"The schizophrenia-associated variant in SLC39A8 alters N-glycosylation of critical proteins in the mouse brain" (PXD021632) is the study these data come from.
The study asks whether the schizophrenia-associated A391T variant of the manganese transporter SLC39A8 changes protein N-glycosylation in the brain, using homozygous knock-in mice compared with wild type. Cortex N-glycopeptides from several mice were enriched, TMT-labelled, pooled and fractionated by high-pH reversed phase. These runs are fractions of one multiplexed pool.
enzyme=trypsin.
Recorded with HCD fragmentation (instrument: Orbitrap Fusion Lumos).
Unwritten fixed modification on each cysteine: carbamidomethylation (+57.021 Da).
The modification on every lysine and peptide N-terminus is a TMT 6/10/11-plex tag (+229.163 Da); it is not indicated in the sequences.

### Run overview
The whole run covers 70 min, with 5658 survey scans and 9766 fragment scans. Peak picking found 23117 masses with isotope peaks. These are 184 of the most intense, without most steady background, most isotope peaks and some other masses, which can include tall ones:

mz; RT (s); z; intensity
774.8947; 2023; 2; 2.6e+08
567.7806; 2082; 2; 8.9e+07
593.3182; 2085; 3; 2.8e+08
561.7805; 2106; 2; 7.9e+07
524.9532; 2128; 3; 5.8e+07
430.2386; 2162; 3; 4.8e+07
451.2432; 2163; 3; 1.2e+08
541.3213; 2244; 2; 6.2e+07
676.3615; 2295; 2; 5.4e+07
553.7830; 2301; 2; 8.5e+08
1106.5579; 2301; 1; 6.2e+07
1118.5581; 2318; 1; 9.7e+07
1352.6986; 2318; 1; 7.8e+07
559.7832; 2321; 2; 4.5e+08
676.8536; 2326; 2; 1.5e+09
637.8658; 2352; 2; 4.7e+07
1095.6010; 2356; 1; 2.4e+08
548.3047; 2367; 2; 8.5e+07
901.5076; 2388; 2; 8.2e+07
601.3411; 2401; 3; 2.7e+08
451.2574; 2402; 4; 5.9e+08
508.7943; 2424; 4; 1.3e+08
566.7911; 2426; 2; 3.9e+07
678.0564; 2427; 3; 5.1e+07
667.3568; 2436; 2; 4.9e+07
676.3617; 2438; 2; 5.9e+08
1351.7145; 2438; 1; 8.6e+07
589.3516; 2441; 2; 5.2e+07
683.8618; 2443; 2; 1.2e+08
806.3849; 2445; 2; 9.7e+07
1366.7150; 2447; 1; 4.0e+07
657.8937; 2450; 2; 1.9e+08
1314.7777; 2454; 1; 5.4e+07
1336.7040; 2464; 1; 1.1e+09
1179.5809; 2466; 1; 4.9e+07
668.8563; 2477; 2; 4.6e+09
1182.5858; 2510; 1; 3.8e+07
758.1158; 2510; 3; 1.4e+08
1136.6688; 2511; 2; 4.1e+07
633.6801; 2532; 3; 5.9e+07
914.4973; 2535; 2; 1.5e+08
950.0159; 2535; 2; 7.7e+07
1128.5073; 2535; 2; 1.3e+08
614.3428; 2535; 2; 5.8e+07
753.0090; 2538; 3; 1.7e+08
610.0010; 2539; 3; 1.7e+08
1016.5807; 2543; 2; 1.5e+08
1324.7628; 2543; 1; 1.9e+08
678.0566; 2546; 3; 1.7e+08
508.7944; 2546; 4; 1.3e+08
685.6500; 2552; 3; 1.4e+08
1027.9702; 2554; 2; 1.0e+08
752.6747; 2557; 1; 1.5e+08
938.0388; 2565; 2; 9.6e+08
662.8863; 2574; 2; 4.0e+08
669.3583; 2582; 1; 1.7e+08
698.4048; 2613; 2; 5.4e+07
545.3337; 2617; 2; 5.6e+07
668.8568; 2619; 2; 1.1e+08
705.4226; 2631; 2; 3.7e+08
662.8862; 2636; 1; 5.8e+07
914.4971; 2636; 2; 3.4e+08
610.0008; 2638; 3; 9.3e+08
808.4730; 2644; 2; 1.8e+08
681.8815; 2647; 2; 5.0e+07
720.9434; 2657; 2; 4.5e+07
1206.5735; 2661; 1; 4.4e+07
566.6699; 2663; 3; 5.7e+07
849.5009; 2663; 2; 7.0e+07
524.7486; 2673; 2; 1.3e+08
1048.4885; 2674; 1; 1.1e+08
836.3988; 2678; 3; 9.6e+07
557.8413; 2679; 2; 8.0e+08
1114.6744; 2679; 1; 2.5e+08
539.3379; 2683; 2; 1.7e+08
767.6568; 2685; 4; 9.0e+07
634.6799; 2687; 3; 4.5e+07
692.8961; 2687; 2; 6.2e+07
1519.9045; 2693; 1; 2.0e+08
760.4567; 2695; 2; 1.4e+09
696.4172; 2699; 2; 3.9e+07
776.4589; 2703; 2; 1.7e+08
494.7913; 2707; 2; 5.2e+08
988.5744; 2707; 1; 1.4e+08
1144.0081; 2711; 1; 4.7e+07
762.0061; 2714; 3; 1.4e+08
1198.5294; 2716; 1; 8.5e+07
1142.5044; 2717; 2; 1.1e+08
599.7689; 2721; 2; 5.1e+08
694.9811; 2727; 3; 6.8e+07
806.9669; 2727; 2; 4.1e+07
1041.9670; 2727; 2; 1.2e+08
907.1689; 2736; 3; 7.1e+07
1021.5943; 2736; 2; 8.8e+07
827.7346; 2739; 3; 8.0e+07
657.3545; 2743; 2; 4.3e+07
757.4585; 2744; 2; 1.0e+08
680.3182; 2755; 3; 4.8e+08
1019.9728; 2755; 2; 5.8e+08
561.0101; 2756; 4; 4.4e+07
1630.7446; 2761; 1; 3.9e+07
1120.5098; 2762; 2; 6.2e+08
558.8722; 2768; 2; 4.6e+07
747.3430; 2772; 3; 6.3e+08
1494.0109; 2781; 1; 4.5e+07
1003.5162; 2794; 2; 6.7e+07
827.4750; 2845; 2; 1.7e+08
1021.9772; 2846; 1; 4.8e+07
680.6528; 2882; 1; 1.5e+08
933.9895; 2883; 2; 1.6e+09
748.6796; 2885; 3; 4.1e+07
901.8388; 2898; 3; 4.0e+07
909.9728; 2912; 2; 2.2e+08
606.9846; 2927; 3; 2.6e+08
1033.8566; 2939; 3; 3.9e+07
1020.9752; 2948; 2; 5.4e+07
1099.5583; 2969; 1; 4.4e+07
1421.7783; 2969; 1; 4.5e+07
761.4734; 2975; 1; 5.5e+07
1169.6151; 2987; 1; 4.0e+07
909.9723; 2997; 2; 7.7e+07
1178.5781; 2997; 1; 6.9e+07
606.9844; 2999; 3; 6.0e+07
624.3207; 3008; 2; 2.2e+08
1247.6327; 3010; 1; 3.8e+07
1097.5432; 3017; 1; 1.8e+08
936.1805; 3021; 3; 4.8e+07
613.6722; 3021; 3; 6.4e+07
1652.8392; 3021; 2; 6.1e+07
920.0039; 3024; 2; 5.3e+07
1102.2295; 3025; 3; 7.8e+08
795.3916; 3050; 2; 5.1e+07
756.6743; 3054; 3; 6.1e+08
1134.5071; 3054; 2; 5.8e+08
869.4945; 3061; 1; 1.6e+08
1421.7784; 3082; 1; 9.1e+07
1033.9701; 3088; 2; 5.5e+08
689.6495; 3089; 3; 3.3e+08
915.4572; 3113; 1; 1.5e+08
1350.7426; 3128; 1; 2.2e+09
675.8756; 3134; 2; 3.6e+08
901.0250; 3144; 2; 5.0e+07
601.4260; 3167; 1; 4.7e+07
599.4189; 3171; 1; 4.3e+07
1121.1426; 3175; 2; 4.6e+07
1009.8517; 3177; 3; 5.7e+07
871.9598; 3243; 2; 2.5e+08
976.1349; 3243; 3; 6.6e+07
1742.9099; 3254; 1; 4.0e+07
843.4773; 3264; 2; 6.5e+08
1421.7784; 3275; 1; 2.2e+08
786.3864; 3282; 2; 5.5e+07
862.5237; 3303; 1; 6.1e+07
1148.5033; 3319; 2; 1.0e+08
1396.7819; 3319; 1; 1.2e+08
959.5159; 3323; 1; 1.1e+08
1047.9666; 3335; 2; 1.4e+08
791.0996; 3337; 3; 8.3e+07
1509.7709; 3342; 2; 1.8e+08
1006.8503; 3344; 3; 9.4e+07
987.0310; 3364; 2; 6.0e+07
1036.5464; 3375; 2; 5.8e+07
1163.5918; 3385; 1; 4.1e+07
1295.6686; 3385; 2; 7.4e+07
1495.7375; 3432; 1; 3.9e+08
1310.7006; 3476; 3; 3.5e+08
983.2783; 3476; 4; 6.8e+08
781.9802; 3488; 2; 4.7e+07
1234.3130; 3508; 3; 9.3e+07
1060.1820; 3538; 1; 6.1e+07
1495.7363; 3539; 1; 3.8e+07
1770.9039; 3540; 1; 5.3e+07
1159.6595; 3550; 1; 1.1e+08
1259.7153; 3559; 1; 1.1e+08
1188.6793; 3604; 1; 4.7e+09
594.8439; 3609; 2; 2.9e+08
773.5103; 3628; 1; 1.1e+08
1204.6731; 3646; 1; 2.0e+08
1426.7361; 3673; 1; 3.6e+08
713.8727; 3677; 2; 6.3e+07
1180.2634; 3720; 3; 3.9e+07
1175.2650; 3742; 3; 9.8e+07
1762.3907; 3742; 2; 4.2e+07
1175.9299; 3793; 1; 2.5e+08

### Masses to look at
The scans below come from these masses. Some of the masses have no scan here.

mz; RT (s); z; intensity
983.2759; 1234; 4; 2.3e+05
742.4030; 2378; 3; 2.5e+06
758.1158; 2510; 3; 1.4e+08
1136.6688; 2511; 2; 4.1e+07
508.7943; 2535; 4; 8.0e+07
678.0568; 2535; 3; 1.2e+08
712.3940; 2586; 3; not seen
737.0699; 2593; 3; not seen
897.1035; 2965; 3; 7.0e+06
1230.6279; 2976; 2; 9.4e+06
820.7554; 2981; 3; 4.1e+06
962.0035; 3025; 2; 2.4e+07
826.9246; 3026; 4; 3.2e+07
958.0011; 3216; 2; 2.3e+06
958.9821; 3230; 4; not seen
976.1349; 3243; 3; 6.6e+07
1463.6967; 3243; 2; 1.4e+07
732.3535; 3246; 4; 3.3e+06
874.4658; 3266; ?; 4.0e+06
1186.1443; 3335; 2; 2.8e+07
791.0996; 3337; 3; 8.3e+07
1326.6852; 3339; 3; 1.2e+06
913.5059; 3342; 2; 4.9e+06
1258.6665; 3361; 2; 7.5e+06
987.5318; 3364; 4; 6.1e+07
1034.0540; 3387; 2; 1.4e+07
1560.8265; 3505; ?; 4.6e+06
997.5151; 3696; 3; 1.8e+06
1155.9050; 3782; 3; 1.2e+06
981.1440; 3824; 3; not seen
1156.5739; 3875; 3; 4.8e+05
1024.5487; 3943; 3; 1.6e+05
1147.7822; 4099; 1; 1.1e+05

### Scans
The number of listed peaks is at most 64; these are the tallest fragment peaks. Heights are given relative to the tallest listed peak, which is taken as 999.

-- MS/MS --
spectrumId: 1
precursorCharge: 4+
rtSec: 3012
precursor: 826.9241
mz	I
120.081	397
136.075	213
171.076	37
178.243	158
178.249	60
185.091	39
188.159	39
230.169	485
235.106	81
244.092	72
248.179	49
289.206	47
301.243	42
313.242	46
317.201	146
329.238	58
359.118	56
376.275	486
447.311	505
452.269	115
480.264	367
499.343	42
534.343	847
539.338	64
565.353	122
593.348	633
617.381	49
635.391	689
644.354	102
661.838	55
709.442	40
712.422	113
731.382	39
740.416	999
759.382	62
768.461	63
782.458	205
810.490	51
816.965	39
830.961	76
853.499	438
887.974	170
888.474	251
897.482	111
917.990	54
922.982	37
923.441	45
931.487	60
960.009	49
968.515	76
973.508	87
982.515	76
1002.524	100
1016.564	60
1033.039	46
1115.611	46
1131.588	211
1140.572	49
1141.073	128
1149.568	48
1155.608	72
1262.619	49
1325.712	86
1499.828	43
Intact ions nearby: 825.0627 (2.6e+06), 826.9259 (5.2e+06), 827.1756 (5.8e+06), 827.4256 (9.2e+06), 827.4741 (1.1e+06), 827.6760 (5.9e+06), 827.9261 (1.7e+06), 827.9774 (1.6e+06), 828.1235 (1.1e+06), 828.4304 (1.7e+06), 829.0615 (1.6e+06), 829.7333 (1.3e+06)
Peptide call: SYIFIYDGN[Deamidated]KNSTTTDQN[Deamidated]FTSAK (confidence 70%); else SYIFIYDGNKN[Deamidated]STTTDQN[Deamidated]FTSAK (confidence 20%)
Same sequence; the site is what is uncertain.
Fragment annotation for the first candidate: 740.416 is b4+; 534.343 is y3+; 635.391 is y4+; 593.348 is b3+; 447.311 is y2+; 376.275 is y1+; 230.169 is intact tag; 853.499 is b5+; 120.081 is immonium F; 480.264 is b2+; 888.474 is b11++ isotope; 136.075 is immonium Y; 1131.588 is b7+; 782.458 is y5+; 887.974 is b11++; 317.201 is b1+; 565.353 is a3+; 452.269 is a2+; 712.422 is a4+; 897.482 is y6+; 644.354 is internal-GN[Deamidated]KN; 244.092 is internal-DQ; 1016.564 is b6+; 931.487 is b12++; 359.118 is internal-DQN[Deamidated]; 617.381 is y4-H2O+; 1140.572 is y8+; 289.206 is a1+; 922.982 is b12-NH3++

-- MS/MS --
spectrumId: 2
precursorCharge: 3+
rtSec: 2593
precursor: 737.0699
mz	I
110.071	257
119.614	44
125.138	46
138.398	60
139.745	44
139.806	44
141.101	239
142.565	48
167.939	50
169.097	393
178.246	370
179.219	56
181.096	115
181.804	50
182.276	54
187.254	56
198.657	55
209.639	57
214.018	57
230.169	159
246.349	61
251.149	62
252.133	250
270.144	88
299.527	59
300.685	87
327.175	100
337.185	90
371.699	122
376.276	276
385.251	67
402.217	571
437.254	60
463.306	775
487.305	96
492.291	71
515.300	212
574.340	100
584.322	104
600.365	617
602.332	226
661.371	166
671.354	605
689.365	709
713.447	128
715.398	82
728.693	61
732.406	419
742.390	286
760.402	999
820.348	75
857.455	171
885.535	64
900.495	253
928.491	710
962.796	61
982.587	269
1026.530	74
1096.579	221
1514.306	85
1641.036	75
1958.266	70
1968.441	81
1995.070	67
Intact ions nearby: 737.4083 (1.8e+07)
Peptide call: GN[Deamidated]LSSAPAPAMPTALHSK (confidence 50%); else GN[Deamidated]ISSAPAPAMPTALHSK (confidence 50%)
These differ only by I and L, which have the same mass.
Fragment annotation for the first candidate: 760.402 is b6+; 463.306 is y2+; 928.491 is b8+; 689.365 is b5+; 600.365 is y3+; 671.354 is b5-H2O+; 402.217 is b2+; 732.406 is a6+; 169.097 is internal-AP; 742.390 is b6-H2O+; 376.276 is y1+; 982.587 is y7+; 110.071 is immonium H; 900.495 is a8+; 252.133 is internal-PTA-H2O; 141.101 is internal-AP-CO; 602.332 is b4+; 1096.579 is b10+; 515.300 is b3+; 857.455 is b7+; 661.371 is a5+; 230.169 is intact tag; 713.447 is y4+; 584.322 is b4-H2O+; 574.340 is a4+; 487.305 is a3+; 337.185 is internal-APAP; 270.144 is internal-PTA; 300.685 is y3++; 885.535 is y6+; 251.149 is internal-LH

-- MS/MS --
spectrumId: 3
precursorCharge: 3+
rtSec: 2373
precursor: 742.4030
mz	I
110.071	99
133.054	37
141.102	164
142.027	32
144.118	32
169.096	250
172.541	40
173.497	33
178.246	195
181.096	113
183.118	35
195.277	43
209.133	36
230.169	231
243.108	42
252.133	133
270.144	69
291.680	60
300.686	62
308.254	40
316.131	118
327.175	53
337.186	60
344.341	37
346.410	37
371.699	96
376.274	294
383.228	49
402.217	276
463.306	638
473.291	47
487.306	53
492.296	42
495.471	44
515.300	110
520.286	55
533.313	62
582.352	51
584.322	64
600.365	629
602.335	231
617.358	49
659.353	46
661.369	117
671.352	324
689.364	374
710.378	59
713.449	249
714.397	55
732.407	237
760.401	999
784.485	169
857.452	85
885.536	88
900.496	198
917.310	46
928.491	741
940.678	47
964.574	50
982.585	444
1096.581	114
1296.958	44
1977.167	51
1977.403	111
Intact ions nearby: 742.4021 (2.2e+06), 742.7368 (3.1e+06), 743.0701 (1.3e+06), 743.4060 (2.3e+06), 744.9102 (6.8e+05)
Peptide call: GN[Deamidated]LSSAPAPAM[Oxidation]PTALHSK (confidence 50%); else GN[Deamidated]ISSAPAPAM[Oxidation]PTALHSK (confidence 50%)
These differ only by I and L, which have the same mass.
Fragment annotation for the first candidate: 760.401 is b6+; 928.491 is b8+; 463.306 is y2+; 600.365 is y3+; 982.585 is y7+; 689.364 is b5+; 671.352 is b5-H2O+; 376.274 is y1+; 402.217 is b2+; 169.096 is internal-AP; 713.449 is y4+; 732.407 is a6+; 602.335 is b4+; 230.169 is intact tag; 900.496 is a8+; 784.485 is y5+; 141.102 is internal-AP-CO; 252.133 is internal-PTA-H2O; 316.131 is internal-PAM[Oxidation]; 661.369 is a5+; 1096.581 is b10+; 515.300 is b3+; 110.071 is immonium H; 885.536 is y6+; 857.452 is b7+; 270.144 is internal-PTA; 584.322 is b4-H2O+; 300.686 is y3++; 337.186 is internal-APAP; 291.680 is y3-H2O++; 520.286 is internal-PTALH; 487.306 is a3+; 582.352 is y3-H2O+; 964.574 is y7-H2O+; 383.228 is internal-PTAL

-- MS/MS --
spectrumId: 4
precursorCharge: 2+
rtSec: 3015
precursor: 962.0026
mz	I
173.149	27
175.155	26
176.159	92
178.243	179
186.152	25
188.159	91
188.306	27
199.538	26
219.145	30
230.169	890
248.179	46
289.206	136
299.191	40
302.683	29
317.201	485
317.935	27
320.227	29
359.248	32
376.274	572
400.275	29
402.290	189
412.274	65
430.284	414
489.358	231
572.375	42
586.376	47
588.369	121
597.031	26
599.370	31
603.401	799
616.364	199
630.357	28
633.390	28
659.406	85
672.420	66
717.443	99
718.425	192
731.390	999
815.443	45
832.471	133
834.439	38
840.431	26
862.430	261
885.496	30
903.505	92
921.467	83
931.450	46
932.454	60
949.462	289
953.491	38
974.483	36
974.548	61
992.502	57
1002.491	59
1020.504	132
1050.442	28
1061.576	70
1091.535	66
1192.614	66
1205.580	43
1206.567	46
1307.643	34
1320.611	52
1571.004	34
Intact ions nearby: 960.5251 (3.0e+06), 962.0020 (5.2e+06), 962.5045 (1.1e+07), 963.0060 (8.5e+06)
Peptide call: SLWN[Deamidated]MSAANN[Deamidated]NIK (confidence 95%)
Fragment annotation: 731.390 is b4+; 230.169 is intact tag; 603.401 is y3+; 376.274 is y1+; 317.201 is b1+; 430.284 is b2+; 949.462 is b6+; 862.430 is b5+; 489.358 is y2+; 616.364 is b3+; 718.425 is y4+; 402.290 is a2+; 289.206 is a1+; 832.471 is y5+; 1020.504 is b7+; 588.369 is a3+; 903.505 is y6+; 921.467 is a6+; 1061.576 is y8+; 1091.535 is b8+; 1192.614 is y9+; 412.274 is b2-H2O+; 974.548 is y7+; 1002.491 is b7-H2O+; 992.502 is a7+; 1320.611 is b10+; 586.376 is y3-NH3+; 1206.567 is b9+ isotope; 931.450 is b6-H2O+; 815.443 is y5-NH3+; 1205.580 is b9+; 834.439 is a5+; 953.491 is prec-NH3++; 1307.643 is y10+; 359.248 is y1-NH3+

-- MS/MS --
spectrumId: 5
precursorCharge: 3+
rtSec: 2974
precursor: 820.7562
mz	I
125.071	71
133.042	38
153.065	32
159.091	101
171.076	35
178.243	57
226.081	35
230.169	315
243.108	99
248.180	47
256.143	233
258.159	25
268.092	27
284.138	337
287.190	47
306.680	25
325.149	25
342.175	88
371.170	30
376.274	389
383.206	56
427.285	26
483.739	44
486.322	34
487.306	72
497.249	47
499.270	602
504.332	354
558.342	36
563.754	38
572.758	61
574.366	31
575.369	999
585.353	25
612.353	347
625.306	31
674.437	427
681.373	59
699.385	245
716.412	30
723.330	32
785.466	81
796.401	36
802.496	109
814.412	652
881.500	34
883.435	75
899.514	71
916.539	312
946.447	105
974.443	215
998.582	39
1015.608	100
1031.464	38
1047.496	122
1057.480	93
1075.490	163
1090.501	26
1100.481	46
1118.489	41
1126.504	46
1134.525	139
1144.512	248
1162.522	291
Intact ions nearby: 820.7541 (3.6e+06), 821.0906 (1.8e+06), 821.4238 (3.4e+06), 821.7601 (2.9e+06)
Peptide call: GPDLSN[Deamidated]CTSPWVNQVAQK (confidence 99%)
Fragment annotation: 575.369 is y3+; 814.412 is b6+; 499.270 is b3+; 674.437 is y4+; 376.274 is y1+; 504.332 is y2+; 612.353 is b4+; 284.138 is internal-PW; 230.169 is intact tag; 916.539 is y6+; 1162.522 is b9+; 1144.512 is b9-H2O+; 699.385 is b5+; 256.143 is internal-PW-CO; 974.443 is b7+; 1075.490 is b8+; 1134.525 is a9+; 1047.496 is a8+; 802.496 is y5+; 946.447 is a7+; 159.091 is immonium W; 1015.608 is y7+; 243.108 is internal-NQ; 1057.480 is b8-H2O+; 342.175 is internal-VNQ; 785.466 is y5-NH3+; 487.306 is y2-NH3+; 899.514 is y6-NH3+; 681.373 is b5-H2O+; 383.206 is internal-PWV; 287.190 is b1+; 497.249 is internal-PWVN; 998.582 is y7-NH3+; 133.042 is immonium C(cam); 796.401 is b6-H2O+; 558.342 is y3-NH3+; 486.322 is y2-H2O+; 625.306 is internal-PWVNQ; 371.170 is internal-SPW

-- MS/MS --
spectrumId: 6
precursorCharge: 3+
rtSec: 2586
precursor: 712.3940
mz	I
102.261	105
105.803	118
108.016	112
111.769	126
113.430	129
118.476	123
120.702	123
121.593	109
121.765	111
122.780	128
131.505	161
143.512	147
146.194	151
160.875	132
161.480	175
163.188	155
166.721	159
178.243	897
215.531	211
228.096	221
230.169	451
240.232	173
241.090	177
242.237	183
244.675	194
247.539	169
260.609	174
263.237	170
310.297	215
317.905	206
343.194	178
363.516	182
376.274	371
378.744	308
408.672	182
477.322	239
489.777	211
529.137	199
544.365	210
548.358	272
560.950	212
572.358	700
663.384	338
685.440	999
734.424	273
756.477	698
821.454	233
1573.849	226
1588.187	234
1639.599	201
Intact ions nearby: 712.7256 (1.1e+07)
Peptide call: LTGALAGGGSAAGTSAN[Deamidated]ATK (confidence 90%)
Fragment annotation: 685.440 is b5+; 572.358 is b4+; 756.477 is b6+; 230.169 is intact tag; 376.274 is y1+; 663.384 is y4+; 734.424 is y5+; 548.358 is y3+; 477.322 is y2+; 821.454 is y6+; 544.365 is a4+; 343.194 is internal-TGAL

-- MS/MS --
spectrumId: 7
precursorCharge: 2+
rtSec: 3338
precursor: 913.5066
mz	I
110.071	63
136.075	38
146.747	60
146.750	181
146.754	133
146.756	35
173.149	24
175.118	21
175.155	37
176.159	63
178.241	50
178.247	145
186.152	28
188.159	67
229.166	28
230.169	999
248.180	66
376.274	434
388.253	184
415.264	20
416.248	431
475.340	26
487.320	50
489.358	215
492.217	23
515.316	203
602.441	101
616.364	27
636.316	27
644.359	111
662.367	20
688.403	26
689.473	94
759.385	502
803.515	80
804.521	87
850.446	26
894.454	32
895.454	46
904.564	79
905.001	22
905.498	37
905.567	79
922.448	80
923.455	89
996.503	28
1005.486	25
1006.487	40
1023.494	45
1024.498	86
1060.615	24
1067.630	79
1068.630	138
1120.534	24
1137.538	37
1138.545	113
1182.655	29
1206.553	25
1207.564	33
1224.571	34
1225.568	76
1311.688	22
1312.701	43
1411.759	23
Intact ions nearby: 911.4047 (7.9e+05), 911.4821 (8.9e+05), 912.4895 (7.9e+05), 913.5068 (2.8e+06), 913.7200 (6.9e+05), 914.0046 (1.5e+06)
Peptide call: WVEN[Deamidated]YTNSLLK (confidence 99%)
Fragment annotation: 230.169 is intact tag; 759.385 is b4+; 376.274 is y1+; 416.248 is b1+; 489.358 is y2+; 515.316 is b2+; 388.253 is a1+; 644.359 is b3+; 602.441 is y3+; 689.473 is y4+; 923.455 is b5+ isotope; 803.515 is y5+; 922.448 is b5+; 1067.630 is y7+; 905.567 is y6+ isotope; 904.564 is y6+; 487.320 is a2+; 1023.494 is b6+; 136.075 is immonium Y; 1137.538 is b7+; 1224.571 is b8+; 1207.564 is b8-H2O+ isotope; 894.454 is a5+; 1182.655 is y8+; 616.364 is a3+; 1206.553 is b8-H2O+; 1005.486 is b6-H2O+; 1311.688 is y9+

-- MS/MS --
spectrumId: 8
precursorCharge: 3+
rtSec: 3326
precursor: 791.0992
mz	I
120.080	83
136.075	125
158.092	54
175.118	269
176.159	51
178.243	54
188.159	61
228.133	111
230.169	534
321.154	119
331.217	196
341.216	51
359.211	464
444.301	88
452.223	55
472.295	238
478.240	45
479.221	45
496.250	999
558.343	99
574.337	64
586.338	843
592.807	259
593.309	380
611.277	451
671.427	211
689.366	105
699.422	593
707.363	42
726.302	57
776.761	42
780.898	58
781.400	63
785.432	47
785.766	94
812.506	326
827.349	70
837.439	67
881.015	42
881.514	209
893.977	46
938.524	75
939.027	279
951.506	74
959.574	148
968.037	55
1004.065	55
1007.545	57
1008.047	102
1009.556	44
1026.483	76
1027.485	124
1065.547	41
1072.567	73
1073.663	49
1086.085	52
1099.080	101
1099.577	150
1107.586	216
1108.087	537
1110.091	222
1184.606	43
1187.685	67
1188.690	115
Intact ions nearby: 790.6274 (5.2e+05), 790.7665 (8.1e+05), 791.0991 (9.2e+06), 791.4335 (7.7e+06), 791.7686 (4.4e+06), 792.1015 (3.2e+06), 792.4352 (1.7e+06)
Peptide call: ELNILFLN[Deamidated]KTDN[Deamidated]GTYR (confidence 98%)
Fragment annotation: 496.250 is y4+; 586.338 is b3+; 699.422 is b4+; 230.169 is intact tag; 359.211 is b1+; 611.277 is y5+; 593.309 is y8++ isotope; 812.506 is b5+; 175.118 is y1+; 592.807 is y8++; 472.295 is b2+; 671.427 is a4+; 331.217 is a1+; 1099.577 is b15++ isotope; 959.574 is b6+; 136.075 is immonium Y; 321.154 is y2-NH3+; 228.133 is internal-LN; 689.366 is internal-N[Deamidated]KTD; 1099.080 is b15++; 558.343 is a3+; 444.301 is a2+; 120.080 is immonium F; 938.524 is b12++; 827.349 is y7+; 1187.685 is b8+; 574.337 is internal-N[Deamidated]KT; 726.302 is y6+; 158.092 is y1-NH3+; 341.216 is internal-LNI; 478.240 is y4-H2O+; 479.221 is y4-NH3+; 1184.606 is y8+; 881.015 is b11++

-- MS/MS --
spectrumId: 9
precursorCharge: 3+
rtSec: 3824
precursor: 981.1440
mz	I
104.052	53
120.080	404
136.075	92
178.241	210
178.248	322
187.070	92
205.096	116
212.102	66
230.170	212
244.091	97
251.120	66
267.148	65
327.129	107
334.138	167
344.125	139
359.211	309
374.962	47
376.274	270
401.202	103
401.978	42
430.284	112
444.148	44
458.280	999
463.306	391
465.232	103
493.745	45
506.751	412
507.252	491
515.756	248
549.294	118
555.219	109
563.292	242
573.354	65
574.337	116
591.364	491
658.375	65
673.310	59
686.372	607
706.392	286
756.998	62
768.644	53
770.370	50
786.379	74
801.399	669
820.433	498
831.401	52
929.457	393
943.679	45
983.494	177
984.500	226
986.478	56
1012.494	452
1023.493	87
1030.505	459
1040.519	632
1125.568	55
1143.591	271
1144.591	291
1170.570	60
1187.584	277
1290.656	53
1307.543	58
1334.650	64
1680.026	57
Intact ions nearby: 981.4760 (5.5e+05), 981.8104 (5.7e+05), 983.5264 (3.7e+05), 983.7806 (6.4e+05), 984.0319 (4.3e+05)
Peptide call: EVPMN[Deamidated]QTLFGEMFFGYNN[Deamidated]QSK (confidence 98%)
Fragment annotation: 458.280 is b2+; 801.399 is b5+; 1040.519 is y7+; 686.372 is b4+; 820.433 is y5+; 591.364 is y3+; 1030.505 is b7+; 1012.494 is b7-H2O+; 120.080 is immonium F; 929.457 is b6+; 463.306 is y2+; 359.211 is b1+; 1144.591 is b8+ isotope; 706.392 is y4+; 1187.584 is y8+; 1143.591 is b8+; 376.274 is y1+; 230.170 is intact tag; 983.494 is y6+; 334.138 is internal-FGE; 344.125 is internal-PMN[Deamidated]; 574.337 is y3-NH3+; 205.096 is internal-FG; 430.284 is a2+; 555.219 is internal-EMFF; 244.091 is internal-N[Deamidated]Q; 136.075 is immonium Y; 187.070 is internal-GE; 1023.493 is y7-NH3+; 658.375 is a4+; 573.354 is y3-H2O+; 1334.650 is y9+; 1125.568 is b8-H2O+; 104.052 is immonium M; 1290.656 is b9+

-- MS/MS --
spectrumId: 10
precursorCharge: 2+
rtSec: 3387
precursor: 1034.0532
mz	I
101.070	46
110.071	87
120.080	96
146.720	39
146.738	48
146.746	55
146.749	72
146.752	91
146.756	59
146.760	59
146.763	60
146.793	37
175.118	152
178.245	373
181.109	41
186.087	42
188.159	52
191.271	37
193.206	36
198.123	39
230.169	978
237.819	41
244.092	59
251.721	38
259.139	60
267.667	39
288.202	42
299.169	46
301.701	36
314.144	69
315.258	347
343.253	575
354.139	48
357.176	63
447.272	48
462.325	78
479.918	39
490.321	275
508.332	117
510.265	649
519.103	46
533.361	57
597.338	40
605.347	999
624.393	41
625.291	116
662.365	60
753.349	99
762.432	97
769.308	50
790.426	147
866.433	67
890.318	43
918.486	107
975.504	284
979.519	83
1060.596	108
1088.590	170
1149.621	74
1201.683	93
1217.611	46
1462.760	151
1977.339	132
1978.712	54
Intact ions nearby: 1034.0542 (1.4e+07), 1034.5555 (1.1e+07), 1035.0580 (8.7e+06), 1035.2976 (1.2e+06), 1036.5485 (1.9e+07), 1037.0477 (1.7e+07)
Peptide call: LFN[Deamidated]GQQGIIIQN[Deamidated]FSTR (confidence 99%)
Fragment annotation: 605.347 is b3+; 230.169 is intact tag; 510.265 is y4+; 343.253 is b1+; 315.258 is a1+; 975.504 is b7+; 490.321 is b2+; 1088.590 is b8+; 175.118 is y1+; 1462.760 is y13+; 790.426 is b5+; 625.291 is y5+; 1060.596 is a8+; 918.486 is b6+; 753.349 is y6+; 762.432 is a5+; 120.080 is immonium F; 1201.683 is b9+; 979.519 is y8+; 462.325 is a2+; 1149.621 is y10+; 314.144 is internal-GQQ; 866.433 is y7+; 357.176 is internal-IQN[Deamidated]; 259.139 is y2-NH3+; 662.365 is b4+; 244.092 is internal-QN[Deamidated]; 101.070 is immonium Q; 299.169 is internal-QGI; 186.087 is internal-GQ

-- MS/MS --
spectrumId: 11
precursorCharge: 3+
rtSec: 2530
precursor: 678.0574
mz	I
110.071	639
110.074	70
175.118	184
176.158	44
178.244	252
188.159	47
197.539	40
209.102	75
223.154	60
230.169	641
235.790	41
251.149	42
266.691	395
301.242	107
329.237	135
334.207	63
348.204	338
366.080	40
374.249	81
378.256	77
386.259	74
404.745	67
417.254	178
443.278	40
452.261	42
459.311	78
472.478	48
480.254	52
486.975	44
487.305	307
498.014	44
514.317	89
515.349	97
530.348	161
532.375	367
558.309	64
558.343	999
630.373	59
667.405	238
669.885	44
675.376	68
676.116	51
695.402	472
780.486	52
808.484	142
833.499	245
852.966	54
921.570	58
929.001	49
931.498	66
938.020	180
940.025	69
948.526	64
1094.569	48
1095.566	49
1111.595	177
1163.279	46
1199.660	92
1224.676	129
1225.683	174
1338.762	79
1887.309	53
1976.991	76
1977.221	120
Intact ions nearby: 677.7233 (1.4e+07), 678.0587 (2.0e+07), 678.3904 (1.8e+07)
Peptide call: VGTAHIIYN[Deamidated]SVDKR (confidence 99%)
Fragment annotation: 558.343 is b4+; 230.169 is intact tag; 110.071 is immonium H; 695.402 is b5+; 266.691 is y2++; 532.375 is y2+; 348.204 is b5++; 487.305 is b3+; 833.499 is y5+; 667.405 is a5+; 175.118 is y1+; 417.254 is y5++; 1111.595 is y7+; 1225.683 is y8+ isotope; 530.348 is a4+; 808.484 is b6+; 329.237 is b1+; 1224.676 is y8+; 301.242 is a1+; 515.349 is y2-NH3+; 1199.660 is b9+; 459.311 is a3+; 209.102 is internal-AH; 386.259 is b2+; 404.745 is b6++; 931.498 is y6-NH3+; 948.526 is y6+; 223.154 is internal-HI-CO; 630.373 is y3-NH3+; 921.570 is b7+; 780.486 is a6+; 1095.566 is y7-NH3+ isotope; 1094.569 is y7-NH3+; 251.149 is internal-HI

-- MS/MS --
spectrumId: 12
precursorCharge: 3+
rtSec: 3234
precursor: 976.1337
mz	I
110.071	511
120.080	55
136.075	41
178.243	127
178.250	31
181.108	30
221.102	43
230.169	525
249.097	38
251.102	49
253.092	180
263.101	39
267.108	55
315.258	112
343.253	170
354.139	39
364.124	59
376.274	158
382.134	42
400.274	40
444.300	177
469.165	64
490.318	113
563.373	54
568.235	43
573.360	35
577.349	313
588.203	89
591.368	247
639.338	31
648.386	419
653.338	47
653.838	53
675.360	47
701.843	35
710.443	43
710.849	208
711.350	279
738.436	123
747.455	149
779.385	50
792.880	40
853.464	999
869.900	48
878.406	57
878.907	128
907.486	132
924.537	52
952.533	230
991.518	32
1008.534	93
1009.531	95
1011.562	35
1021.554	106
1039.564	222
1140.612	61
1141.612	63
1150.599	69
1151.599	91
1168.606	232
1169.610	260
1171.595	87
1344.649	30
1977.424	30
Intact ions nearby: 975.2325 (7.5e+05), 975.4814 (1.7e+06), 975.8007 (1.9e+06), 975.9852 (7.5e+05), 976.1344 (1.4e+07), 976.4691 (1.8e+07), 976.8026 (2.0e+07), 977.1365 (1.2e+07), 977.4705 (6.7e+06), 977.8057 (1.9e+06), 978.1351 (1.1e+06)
Peptide call: LTFFN[Deamidated]VSEHDYGN[Deamidated]YTCVASNK (confidence 98%)
Fragment annotation: 853.464 is b5+; 230.169 is intact tag; 110.071 is immonium H; 648.386 is y4+; 577.349 is y3+; 711.350 is b10++ isotope; 1169.610 is b8+ isotope; 591.368 is b3+; 1168.606 is b8+; 952.533 is b6+; 1039.564 is b7+; 710.849 is b10++; 253.092 is internal-HD; 444.300 is b2+; 343.253 is b1+; 376.274 is y1+; 747.455 is y5+; 907.486 is y6+; 738.436 is b4+; 490.318 is y2+; 315.258 is a1+; 1021.554 is b7-H2O+; 1009.531 is y7+ isotope; 1008.534 is y7+; 1151.599 is b8-H2O+ isotope; 1171.595 is y8+; 1150.599 is b8-H2O+; 469.165 is internal-SEHD; 1141.612 is a8+ isotope; 1140.612 is a8+; 364.124 is internal-EHD-H2O; 878.406 is b13++; 120.080 is immonium F; 267.108 is internal-EH; 563.373 is a3+; 653.838 is b9++ isotope; 924.537 is a6+; 869.900 is b13-NH3++; 653.338 is b9++; 710.443 is a4+; 382.134 is internal-EHD; 136.075 is immonium Y; 354.139 is internal-SEH; 263.101 is internal-FN[Deamidated]; 249.097 is internal-EH-H2O; 573.360 is b3-H2O+; 701.843 is b10-H2O++; 1011.562 is a7+

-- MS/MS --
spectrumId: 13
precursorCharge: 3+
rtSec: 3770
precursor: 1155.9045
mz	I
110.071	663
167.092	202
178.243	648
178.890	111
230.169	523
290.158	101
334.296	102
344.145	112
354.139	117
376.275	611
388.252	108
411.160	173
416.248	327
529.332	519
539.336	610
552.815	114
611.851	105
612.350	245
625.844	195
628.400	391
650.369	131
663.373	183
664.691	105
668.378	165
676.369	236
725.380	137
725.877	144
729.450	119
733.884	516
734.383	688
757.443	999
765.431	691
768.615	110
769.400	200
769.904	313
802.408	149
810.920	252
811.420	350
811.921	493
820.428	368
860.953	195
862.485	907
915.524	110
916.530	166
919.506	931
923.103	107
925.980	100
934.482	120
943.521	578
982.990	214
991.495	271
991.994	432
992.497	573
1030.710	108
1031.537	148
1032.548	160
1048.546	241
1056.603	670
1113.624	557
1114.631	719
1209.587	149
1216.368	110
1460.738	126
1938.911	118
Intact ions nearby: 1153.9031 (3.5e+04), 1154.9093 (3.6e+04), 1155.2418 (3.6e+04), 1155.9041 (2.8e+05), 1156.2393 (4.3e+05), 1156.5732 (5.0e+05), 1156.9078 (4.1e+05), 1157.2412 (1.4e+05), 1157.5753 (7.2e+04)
Peptide call: WLVEWLGHTN[Deamidated]ATVEDIYCEGPPEYK (confidence 98%)
Fragment annotation: 757.443 is b4+; 919.506 is y6+; 862.485 is y5+; 1114.631 is b7+ isotope; 765.431 is y4+; 734.383 is b10++ isotope; 1056.603 is b6+; 110.071 is immonium H; 376.275 is y1+; 539.336 is y2+; 943.521 is b5+; 992.497 is b15++ 2nd isotope; 1113.624 is b7+; 230.169 is intact tag; 529.332 is b2+; 733.884 is b10++; 811.921 is b12-H2O++ 2nd isotope; 991.994 is b15++ isotope; 628.400 is b3+; 811.420 is b12-H2O++ isotope; 416.248 is b1+; 769.904 is b11++ isotope; 991.495 is b15++; 810.920 is b12-H2O++; 1048.546 is y7+; 676.369 is b9++; 769.400 is b11++; 625.844 is b8++; 860.953 is b13-NH3++; 411.160 is internal-GHTN[Deamidated]; 668.378 is y3+; 1209.587 is b18++; 650.369 is y3-H2O+; 729.450 is a4+; 354.139 is internal-HTN[Deamidated]; 344.145 is internal-VED; 915.524 is a5+; 388.252 is a1+

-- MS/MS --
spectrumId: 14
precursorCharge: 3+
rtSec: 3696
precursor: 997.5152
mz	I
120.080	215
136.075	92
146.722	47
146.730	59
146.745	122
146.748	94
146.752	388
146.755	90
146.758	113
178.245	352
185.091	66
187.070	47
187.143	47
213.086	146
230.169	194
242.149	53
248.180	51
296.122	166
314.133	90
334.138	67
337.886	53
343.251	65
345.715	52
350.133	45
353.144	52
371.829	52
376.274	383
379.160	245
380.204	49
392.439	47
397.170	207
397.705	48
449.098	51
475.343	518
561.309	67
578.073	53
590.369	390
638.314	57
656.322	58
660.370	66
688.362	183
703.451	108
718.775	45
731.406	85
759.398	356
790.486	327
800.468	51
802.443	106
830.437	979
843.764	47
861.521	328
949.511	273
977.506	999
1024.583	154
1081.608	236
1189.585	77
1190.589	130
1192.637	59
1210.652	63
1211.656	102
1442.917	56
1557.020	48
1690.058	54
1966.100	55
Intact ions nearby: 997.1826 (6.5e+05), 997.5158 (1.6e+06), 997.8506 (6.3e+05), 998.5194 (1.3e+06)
Peptide call: LGCQAAFPN[Deamidated]TTLQFEGYASLDVK via the M+1 peak (confidence 85%)
Fragment annotation: 977.506 is b7+; 830.437 is b6+; 475.343 is y2+; 590.369 is y3+; 376.274 is y1+; 759.398 is b5+; 861.521 is y6+; 790.486 is y5+; 949.511 is a7+; 379.160 is internal-GYAS; 1081.608 is y8+; 120.080 is immonium F; 230.169 is intact tag; 688.362 is b4+; 296.122 is internal-PN[Deamidated]T-H2O; 1024.583 is y7+; 213.086 is internal-PN[Deamidated]; 1190.589 is b9+ isotope; 703.451 is y4+; 802.443 is a6+; 1211.656 is y9+ isotope; 136.075 is immonium Y; 314.133 is internal-PN[Deamidated]T; 731.406 is a5+; 1189.585 is b9+; 334.138 is internal-FEG; 660.370 is a4+; 185.091 is internal-PN[Deamidated]-CO; 343.251 is b1+; 1210.652 is y9+; 1192.637 is y9-H2O+; 656.322 is internal-PN[Deamidated]TTLQ; 242.149 is internal-LQ; 187.070 is internal-EG; 350.133 is internal-EGY

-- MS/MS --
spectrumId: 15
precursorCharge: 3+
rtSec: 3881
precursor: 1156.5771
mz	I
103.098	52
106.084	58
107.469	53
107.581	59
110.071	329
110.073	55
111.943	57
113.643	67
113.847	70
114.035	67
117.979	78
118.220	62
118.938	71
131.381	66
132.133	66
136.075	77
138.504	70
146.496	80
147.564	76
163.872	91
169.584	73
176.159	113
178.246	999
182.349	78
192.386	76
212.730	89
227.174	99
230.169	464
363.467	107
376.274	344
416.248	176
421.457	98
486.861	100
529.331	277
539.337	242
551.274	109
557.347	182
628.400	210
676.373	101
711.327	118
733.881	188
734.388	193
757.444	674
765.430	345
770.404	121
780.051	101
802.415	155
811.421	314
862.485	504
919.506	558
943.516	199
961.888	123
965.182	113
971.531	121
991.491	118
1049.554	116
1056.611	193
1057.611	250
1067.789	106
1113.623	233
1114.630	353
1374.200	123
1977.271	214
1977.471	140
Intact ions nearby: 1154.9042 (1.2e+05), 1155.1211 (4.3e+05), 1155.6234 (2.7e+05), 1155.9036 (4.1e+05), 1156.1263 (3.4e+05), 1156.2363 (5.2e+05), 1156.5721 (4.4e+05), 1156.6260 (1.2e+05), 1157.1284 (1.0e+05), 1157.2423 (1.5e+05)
Peptide call: WLVEWLGHTN[Deamidated]ATVEDIYCEGPPEYK via the M+2 peak (confidence 85%); else WLVEWLGHTNATVEDIYCEGPPEYK via the M+3 peak (confidence 5%)
Deamidation and a 13C precursor both add about 1 Da.
Fragment annotation for the first candidate: 757.444 is b4+; 919.506 is y6+; 862.485 is y5+; 230.169 is intact tag; 1114.630 is b7+ isotope; 765.430 is y4+; 376.274 is y1+; 110.071 is immonium H; 811.421 is b12-NH3++; 529.331 is b2+; 1057.611 is b6+ isotope; 539.337 is y2+; 1113.623 is b7+; 628.400 is b3+; 943.516 is b5+; 734.388 is b10++ isotope; 1056.611 is b6+; 733.881 is b10++; 416.248 is b1+; 991.491 is b15++; 676.373 is b9++; 136.075 is immonium Y

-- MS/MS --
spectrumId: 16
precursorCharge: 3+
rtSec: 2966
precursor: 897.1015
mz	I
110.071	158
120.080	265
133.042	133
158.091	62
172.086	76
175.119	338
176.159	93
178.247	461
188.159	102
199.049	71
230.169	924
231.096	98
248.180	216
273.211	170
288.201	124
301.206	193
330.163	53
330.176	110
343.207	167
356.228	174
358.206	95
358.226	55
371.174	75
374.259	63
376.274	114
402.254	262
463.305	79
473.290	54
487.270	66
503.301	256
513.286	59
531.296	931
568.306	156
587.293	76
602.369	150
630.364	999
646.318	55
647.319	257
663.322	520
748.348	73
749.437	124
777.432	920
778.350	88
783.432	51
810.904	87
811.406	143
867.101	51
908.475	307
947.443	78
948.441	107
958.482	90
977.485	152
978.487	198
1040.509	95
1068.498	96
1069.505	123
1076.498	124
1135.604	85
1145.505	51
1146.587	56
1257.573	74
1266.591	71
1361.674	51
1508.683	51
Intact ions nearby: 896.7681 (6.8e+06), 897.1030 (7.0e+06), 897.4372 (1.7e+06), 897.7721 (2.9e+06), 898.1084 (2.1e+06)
Peptide call: ATEVFMCPLCDKN[Deamidated]CSLQR via the M+1 peak (confidence 80%)
Fragment annotation: 630.364 is b4+; 531.296 is b3+; 230.169 is intact tag; 777.432 is b5+; 663.322 is y5+; 175.119 is y1+; 908.475 is b6+; 120.080 is immonium F; 402.254 is b2+; 301.206 is b1+; 273.211 is a1+; 568.306 is y7++; 602.369 is a4+; 811.406 is y11++ isotope; 133.042 is immonium C(cam); 749.437 is a5+; 1069.505 is b7+ isotope; 231.096 is internal-TE; 1068.498 is b7+; 1040.509 is a7+; 958.482 is internal-PLCDKN[Deamidated]; 778.350 is y6+; 810.904 is y11++; 1135.604 is y7+; 371.174 is internal-CPL; 748.348 is internal-CDKN[Deamidated]; 374.259 is a2+; 158.091 is y1-NH3+; 513.286 is b3-H2O+; 473.290 is internal-DK; 330.163 is internal-TEV

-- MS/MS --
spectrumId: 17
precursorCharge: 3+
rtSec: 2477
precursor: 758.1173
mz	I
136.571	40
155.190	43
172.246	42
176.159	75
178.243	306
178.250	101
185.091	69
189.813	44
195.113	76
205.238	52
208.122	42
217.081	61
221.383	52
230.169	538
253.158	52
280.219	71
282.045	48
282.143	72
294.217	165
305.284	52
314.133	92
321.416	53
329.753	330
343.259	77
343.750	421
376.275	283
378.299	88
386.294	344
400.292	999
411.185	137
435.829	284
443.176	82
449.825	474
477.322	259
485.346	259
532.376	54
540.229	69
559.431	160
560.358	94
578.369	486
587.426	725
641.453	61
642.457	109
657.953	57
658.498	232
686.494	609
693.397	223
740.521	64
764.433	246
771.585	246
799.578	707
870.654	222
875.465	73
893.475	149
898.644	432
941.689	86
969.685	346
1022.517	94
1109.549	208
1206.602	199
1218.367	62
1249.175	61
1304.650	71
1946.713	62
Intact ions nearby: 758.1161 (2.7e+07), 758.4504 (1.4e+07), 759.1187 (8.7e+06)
Peptide call: KVLVAPPSEEAN[Deamidated]TTK (confidence 99%)
Fragment annotation: 400.292 is b3++; 587.426 is b1+; 799.578 is b3+; 686.494 is b2+; 230.169 is intact tag; 578.369 is y3+; 449.825 is b4++; 898.644 is b4+; 343.750 is b2++; 969.685 is b5+; 376.275 is y1+; 477.322 is y2+; 485.346 is b5++; 771.585 is a3+; 764.433 is y5+; 658.498 is a2+; 693.397 is y4+; 870.654 is a4+; 1109.549 is y8+; 1206.602 is y9+; 294.217 is b1++; 559.431 is a1+; 893.475 is y6+; 411.185 is internal-PPSE; 1022.517 is y7+; 560.358 is y3-H2O+; 314.133 is internal-PSE; 941.689 is a5+; 443.176 is internal-PSEE; 195.113 is internal-PP; 875.465 is y6-H2O+; 282.143 is internal-PPS; 185.091 is internal-PS; 540.229 is internal-PPSEE; 217.081 is internal-SE

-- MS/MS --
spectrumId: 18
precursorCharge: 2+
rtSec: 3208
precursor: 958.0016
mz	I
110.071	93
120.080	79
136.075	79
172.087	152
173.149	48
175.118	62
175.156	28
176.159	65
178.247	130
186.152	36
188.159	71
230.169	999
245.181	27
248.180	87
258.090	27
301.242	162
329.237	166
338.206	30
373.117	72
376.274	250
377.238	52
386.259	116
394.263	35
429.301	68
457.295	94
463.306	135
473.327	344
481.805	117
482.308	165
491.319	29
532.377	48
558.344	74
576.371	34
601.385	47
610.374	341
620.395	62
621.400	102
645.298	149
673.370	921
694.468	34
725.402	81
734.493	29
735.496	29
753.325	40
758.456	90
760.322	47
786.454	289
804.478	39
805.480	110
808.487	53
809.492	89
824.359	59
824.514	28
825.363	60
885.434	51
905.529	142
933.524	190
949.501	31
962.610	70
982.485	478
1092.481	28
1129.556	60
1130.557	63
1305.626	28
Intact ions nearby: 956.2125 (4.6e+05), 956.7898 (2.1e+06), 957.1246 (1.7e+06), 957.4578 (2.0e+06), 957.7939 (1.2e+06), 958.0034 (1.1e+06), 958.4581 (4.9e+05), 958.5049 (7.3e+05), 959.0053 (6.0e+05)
Peptide call: VGATDLFPCN[Deamidated]FSK (confidence 99%)
Fragment annotation: 230.169 is intact tag; 673.370 is b5+; 982.485 is y6+; 610.374 is y3+; 786.454 is b6+; 376.274 is y1+; 933.524 is b7+; 329.237 is b1+; 301.242 is a1+; 905.529 is a7+; 463.306 is y2+; 386.259 is b2+; 457.295 is b3+; 758.456 is a6+; 725.402 is y4+; 120.080 is immonium F; 558.344 is b4+; 373.117 is internal-PCN[Deamidated]; 429.301 is a3+; 1130.557 is y7+ isotope; 1129.556 is y7+; 885.434 is y5+; 1305.626 is b10+; 258.090 is internal-PC

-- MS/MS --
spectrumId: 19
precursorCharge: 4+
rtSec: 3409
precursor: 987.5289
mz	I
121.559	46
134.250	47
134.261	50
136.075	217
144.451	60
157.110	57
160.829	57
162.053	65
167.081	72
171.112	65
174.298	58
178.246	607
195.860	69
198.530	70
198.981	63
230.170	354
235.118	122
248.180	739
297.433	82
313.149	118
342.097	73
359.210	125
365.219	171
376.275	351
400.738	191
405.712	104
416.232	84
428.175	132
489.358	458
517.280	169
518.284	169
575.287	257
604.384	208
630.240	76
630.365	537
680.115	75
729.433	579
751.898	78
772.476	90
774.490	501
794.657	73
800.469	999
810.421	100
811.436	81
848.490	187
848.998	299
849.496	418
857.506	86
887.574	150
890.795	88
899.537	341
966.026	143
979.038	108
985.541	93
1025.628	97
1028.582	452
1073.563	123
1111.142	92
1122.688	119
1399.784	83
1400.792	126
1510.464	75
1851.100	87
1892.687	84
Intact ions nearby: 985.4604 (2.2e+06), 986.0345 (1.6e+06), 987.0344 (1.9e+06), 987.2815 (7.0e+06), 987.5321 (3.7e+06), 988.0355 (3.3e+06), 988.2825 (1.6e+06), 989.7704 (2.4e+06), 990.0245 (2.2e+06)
Peptide call: DATNVGDEGGFAPNILENSEALELVKEAIDK via the M+1 peak (confidence 55%)
Fragment annotation: 230.170 is intact tag; 376.275 is y1+; 899.537 is y12-H2O++; 604.384 is y3+; 518.284 is b3+ isotope; 517.280 is b3+; 416.232 is b2+

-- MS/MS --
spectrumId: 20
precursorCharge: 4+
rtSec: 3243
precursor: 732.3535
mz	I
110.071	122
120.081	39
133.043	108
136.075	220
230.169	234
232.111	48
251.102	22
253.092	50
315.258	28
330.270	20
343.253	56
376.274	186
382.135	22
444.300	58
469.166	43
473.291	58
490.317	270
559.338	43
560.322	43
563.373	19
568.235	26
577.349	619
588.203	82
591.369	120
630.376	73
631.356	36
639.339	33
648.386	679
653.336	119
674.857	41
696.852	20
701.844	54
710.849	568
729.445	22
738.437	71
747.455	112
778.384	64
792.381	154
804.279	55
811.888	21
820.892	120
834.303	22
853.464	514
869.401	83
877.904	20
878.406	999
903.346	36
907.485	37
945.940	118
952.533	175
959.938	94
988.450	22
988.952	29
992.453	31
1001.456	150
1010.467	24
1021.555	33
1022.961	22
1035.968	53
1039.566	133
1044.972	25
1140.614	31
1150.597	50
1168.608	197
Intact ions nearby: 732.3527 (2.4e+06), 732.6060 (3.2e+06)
The same neutral mass as scan 12, at another charge and at about the same time. Recurring here: scan 12's b10++, b13++, y1+, y2+, y3+, y4+, y5+ and y6+.
Peptide call: LTFFN[Deamidated]VSEHDYGN[Deamidated]YTCVASNK (confidence 98%)
Fragment annotation: 878.406 is b13++; 648.386 is y4+; 577.349 is y3+; 710.849 is b10++; 853.464 is b5+; 490.317 is y2+; 230.169 is intact tag; 136.075 is immonium Y; 1168.608 is b8+; 376.274 is y1+; 952.533 is b6+; 792.381 is b11++; 1001.456 is b15-H2O++; 1039.566 is b7+; 110.071 is immonium H; 591.369 is b3+; 820.892 is b12++; 653.336 is b9++; 747.455 is y5+; 133.043 is immonium C(cam); 959.938 is b14++; 869.401 is b13-H2O++; 630.376 is y4-H2O+; 738.437 is b4+; 444.300 is b2+; 473.291 is y2-NH3+; 343.253 is b1+; 701.844 is b10-H2O++; 1150.597 is b8-H2O+; 253.092 is internal-HD; 560.322 is y3-NH3+; 469.166 is internal-SEHD; 559.338 is y3-H2O+; 120.081 is immonium F; 907.485 is y6+; 631.356 is y4-NH3+; 1021.555 is b7-H2O+; 1140.614 is a8+; 315.258 is a1+; 1010.467 is b15++; 729.445 is y5-H2O+; 382.135 is internal-EHD; 811.888 is b12-H2O++; 563.373 is a3+

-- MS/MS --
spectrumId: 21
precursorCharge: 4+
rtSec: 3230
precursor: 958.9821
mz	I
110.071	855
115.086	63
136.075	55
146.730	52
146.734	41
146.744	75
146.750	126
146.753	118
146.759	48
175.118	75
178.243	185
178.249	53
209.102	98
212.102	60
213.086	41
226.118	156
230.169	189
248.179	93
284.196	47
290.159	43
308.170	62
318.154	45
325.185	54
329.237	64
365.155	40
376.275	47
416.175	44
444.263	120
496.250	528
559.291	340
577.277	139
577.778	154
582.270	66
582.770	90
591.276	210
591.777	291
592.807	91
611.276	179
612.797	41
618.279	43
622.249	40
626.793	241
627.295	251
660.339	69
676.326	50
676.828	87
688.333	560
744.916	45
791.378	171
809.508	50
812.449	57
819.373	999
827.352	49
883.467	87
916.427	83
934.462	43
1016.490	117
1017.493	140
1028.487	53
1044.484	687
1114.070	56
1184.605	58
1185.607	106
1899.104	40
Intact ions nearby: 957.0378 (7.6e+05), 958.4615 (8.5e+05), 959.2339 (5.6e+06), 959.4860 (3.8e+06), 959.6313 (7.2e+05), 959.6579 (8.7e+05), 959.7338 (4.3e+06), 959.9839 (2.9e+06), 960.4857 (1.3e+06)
Peptide call: VDDEMPQHAVLSGPNLFINNLN[Deamidated]KTDN[Deamidated]GTYR (confidence 40%); else VDDEMPQHAVLSGPN[Deamidated]LFINNLNKTDN[Deamidated]GTYR (confidence 20%); else VDDEMPQHAVLSGPNLFIN[Deamidated]NLNKTDN[Deamidated]GTYR (confidence 20%); else VDDEMPQHAVLSGPNLFINN[Deamidated]LNKTDN[Deamidated]GTYR (confidence 15%)
Same sequence; the site is what is uncertain.
Fragment annotation for the first candidate: 819.373 is b5+; 110.071 is immonium H; 1044.484 is b7+; 688.333 is b4+; 496.250 is y4+; 559.291 is b3+; 591.777 is b8++ isotope; 627.295 is b9++ isotope; 626.793 is b9++; 591.276 is b8++; 230.169 is intact tag; 611.276 is y5+; 791.378 is a5+; 226.118 is internal-PQ; 1017.493 is a7+ isotope; 444.263 is b2+; 1016.490 is a7+; 209.102 is internal-HA; 592.807 is y8++; 582.770 is b8-H2O++ isotope; 916.427 is b6+; 175.118 is y1+; 660.339 is a4+; 582.270 is b8-H2O++; 329.237 is b1+; 308.170 is internal-HAV; 212.102 is internal-PN; 1184.605 is y8+; 136.075 is immonium Y; 325.185 is internal-PNL; 676.326 is b10++; 827.352 is y7+; 284.196 is internal-AVL; 618.279 is b9-NH3++

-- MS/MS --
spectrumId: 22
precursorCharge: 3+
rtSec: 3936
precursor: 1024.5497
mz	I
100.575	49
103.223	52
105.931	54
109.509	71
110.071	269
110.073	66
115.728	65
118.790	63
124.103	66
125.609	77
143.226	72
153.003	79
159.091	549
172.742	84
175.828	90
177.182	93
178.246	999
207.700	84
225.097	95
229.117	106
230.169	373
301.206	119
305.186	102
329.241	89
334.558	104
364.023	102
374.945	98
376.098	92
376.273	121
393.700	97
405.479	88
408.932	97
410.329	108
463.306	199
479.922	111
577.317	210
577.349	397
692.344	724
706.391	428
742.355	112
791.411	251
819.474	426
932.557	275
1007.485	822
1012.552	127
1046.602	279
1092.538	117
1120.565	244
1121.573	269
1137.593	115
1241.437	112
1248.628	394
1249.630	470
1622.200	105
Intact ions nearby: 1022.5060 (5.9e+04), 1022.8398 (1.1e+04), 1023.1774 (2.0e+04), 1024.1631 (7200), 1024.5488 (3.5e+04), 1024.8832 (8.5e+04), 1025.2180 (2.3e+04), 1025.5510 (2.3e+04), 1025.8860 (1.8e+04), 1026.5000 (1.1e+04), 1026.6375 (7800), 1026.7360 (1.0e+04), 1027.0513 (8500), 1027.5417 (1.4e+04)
Peptide call: AFEN[Deamidated]VTDLQWLILDHNLLENSK (confidence 99%)
Fragment annotation: 1007.485 is b7+; 692.344 is b4+; 159.091 is immonium W; 1249.630 is b9+ isotope; 706.391 is y4+; 819.474 is y5+; 577.349 is y3+; 1248.628 is b9+; 230.169 is intact tag; 1046.602 is y7+; 932.557 is y6+; 110.071 is immonium H; 1121.573 is b8+ isotope; 791.411 is b5+; 1120.565 is b8+; 577.317 is b3+; 463.306 is y2+; 376.273 is y1+; 301.206 is b1+; 229.117 is internal-DL

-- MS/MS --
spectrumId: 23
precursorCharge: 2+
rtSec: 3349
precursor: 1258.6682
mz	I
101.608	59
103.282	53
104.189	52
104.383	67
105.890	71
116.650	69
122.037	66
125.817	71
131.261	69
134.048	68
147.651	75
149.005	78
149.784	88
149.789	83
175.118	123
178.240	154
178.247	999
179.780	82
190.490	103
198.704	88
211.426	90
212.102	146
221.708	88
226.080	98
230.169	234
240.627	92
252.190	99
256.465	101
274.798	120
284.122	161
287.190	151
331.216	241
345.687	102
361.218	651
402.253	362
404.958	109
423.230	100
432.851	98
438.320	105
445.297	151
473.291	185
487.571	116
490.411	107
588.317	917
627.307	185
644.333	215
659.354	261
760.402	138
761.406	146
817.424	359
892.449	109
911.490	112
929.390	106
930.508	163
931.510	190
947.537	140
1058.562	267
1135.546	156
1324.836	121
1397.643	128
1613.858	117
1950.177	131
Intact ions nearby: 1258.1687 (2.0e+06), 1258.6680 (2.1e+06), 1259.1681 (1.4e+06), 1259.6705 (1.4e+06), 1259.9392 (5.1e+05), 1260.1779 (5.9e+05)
Peptide call: TAADATGLQPILNQFTPAN[Deamidated]VSR via the M+1 peak (confidence 80%); else TAADATGLQPILNQ[Deamidated]FTPAN[Deamidated]VSR (confidence 5%)
Fragment annotation for the first candidate: 588.317 is b4+; 361.218 is y3+; 402.253 is b2+; 817.424 is b7+; 1058.562 is b9+; 659.354 is b5+; 331.216 is b1+; 230.169 is intact tag; 644.333 is y6+; 931.510 is b8+ isotope; 473.291 is b3+; 627.307 is y6-NH3+; 930.508 is b8+; 284.122 is internal-PAN[Deamidated]; 445.297 is a3+; 761.406 is b6+ isotope; 760.402 is b6+; 175.118 is y1+; 892.449 is y8+

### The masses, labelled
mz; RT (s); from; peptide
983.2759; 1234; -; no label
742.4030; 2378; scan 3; GN[Deamidated]LSSAPAPAM[Oxidation]PTALHSK (I or L uncertain)
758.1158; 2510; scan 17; KVLVAPPSEEAN[Deamidated]TTK
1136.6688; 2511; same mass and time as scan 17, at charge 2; KVLVAPPSEEAN[Deamidated]TTK
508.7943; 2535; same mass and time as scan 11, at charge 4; VGTAHIIYN[Deamidated]SVDKR
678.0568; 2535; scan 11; VGTAHIIYN[Deamidated]SVDKR
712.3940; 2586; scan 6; LTGALAGGGSAAGTSAN[Deamidated]ATK
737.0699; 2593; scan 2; GN[Deamidated]LSSAPAPAMPTALHSK (I or L uncertain)
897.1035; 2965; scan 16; ATEVFMCPLCDKN[Deamidated]CSLQR via the M+1 peak (uncertain)
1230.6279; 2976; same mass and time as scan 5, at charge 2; GPDLSN[Deamidated]CTSPWVNQVAQK
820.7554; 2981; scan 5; GPDLSN[Deamidated]CTSPWVNQVAQK
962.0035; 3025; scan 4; SLWN[Deamidated]MSAANN[Deamidated]NIK
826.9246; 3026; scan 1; SYIFIYDGN[Deamidated]KNSTTTDQN[Deamidated]FTSAK (site uncertain)
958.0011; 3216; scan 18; VGATDLFPCN[Deamidated]FSK
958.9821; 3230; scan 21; VDDEMPQHAVLSGPNLFINNLN[Deamidated]KTDN[Deamidated]GTYR (site uncertain)
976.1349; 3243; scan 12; LTFFN[Deamidated]VSEHDYGN[Deamidated]YTCVASNK
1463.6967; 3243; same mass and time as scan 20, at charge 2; LTFFN[Deamidated]VSEHDYGN[Deamidated]YTCVASNK
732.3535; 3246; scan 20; LTFFN[Deamidated]VSEHDYGN[Deamidated]YTCVASNK
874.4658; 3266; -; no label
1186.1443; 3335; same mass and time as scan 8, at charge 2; ELNILFLN[Deamidated]KTDN[Deamidated]GTYR
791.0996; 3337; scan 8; ELNILFLN[Deamidated]KTDN[Deamidated]GTYR
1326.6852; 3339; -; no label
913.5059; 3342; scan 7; WVEN[Deamidated]YTNSLLK
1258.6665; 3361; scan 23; TAADATGLQPILNQFTPAN[Deamidated]VSR via the M+1 peak (modification uncertain)
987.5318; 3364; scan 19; DATNVGDEGGFAPNILENSEALELVKEAIDK via the M+1 peak (uncertain)
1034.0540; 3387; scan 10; LFN[Deamidated]GQQGIIIQN[Deamidated]FSTR
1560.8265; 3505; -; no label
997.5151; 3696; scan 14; LGCQAAFPN[Deamidated]TTLQFEGYASLDVK via the M+1 peak
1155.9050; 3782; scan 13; WLVEWLGHTN[Deamidated]ATVEDIYCEGPPEYK
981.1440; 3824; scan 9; EVPMN[Deamidated]QTLFGEMFFGYNN[Deamidated]QSK
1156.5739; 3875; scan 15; WLVEWLGHTN[Deamidated]ATVEDIYCEGPPEYK via the M+2 peak
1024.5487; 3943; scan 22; AFEN[Deamidated]VTDLQWLILDHNLLENSK
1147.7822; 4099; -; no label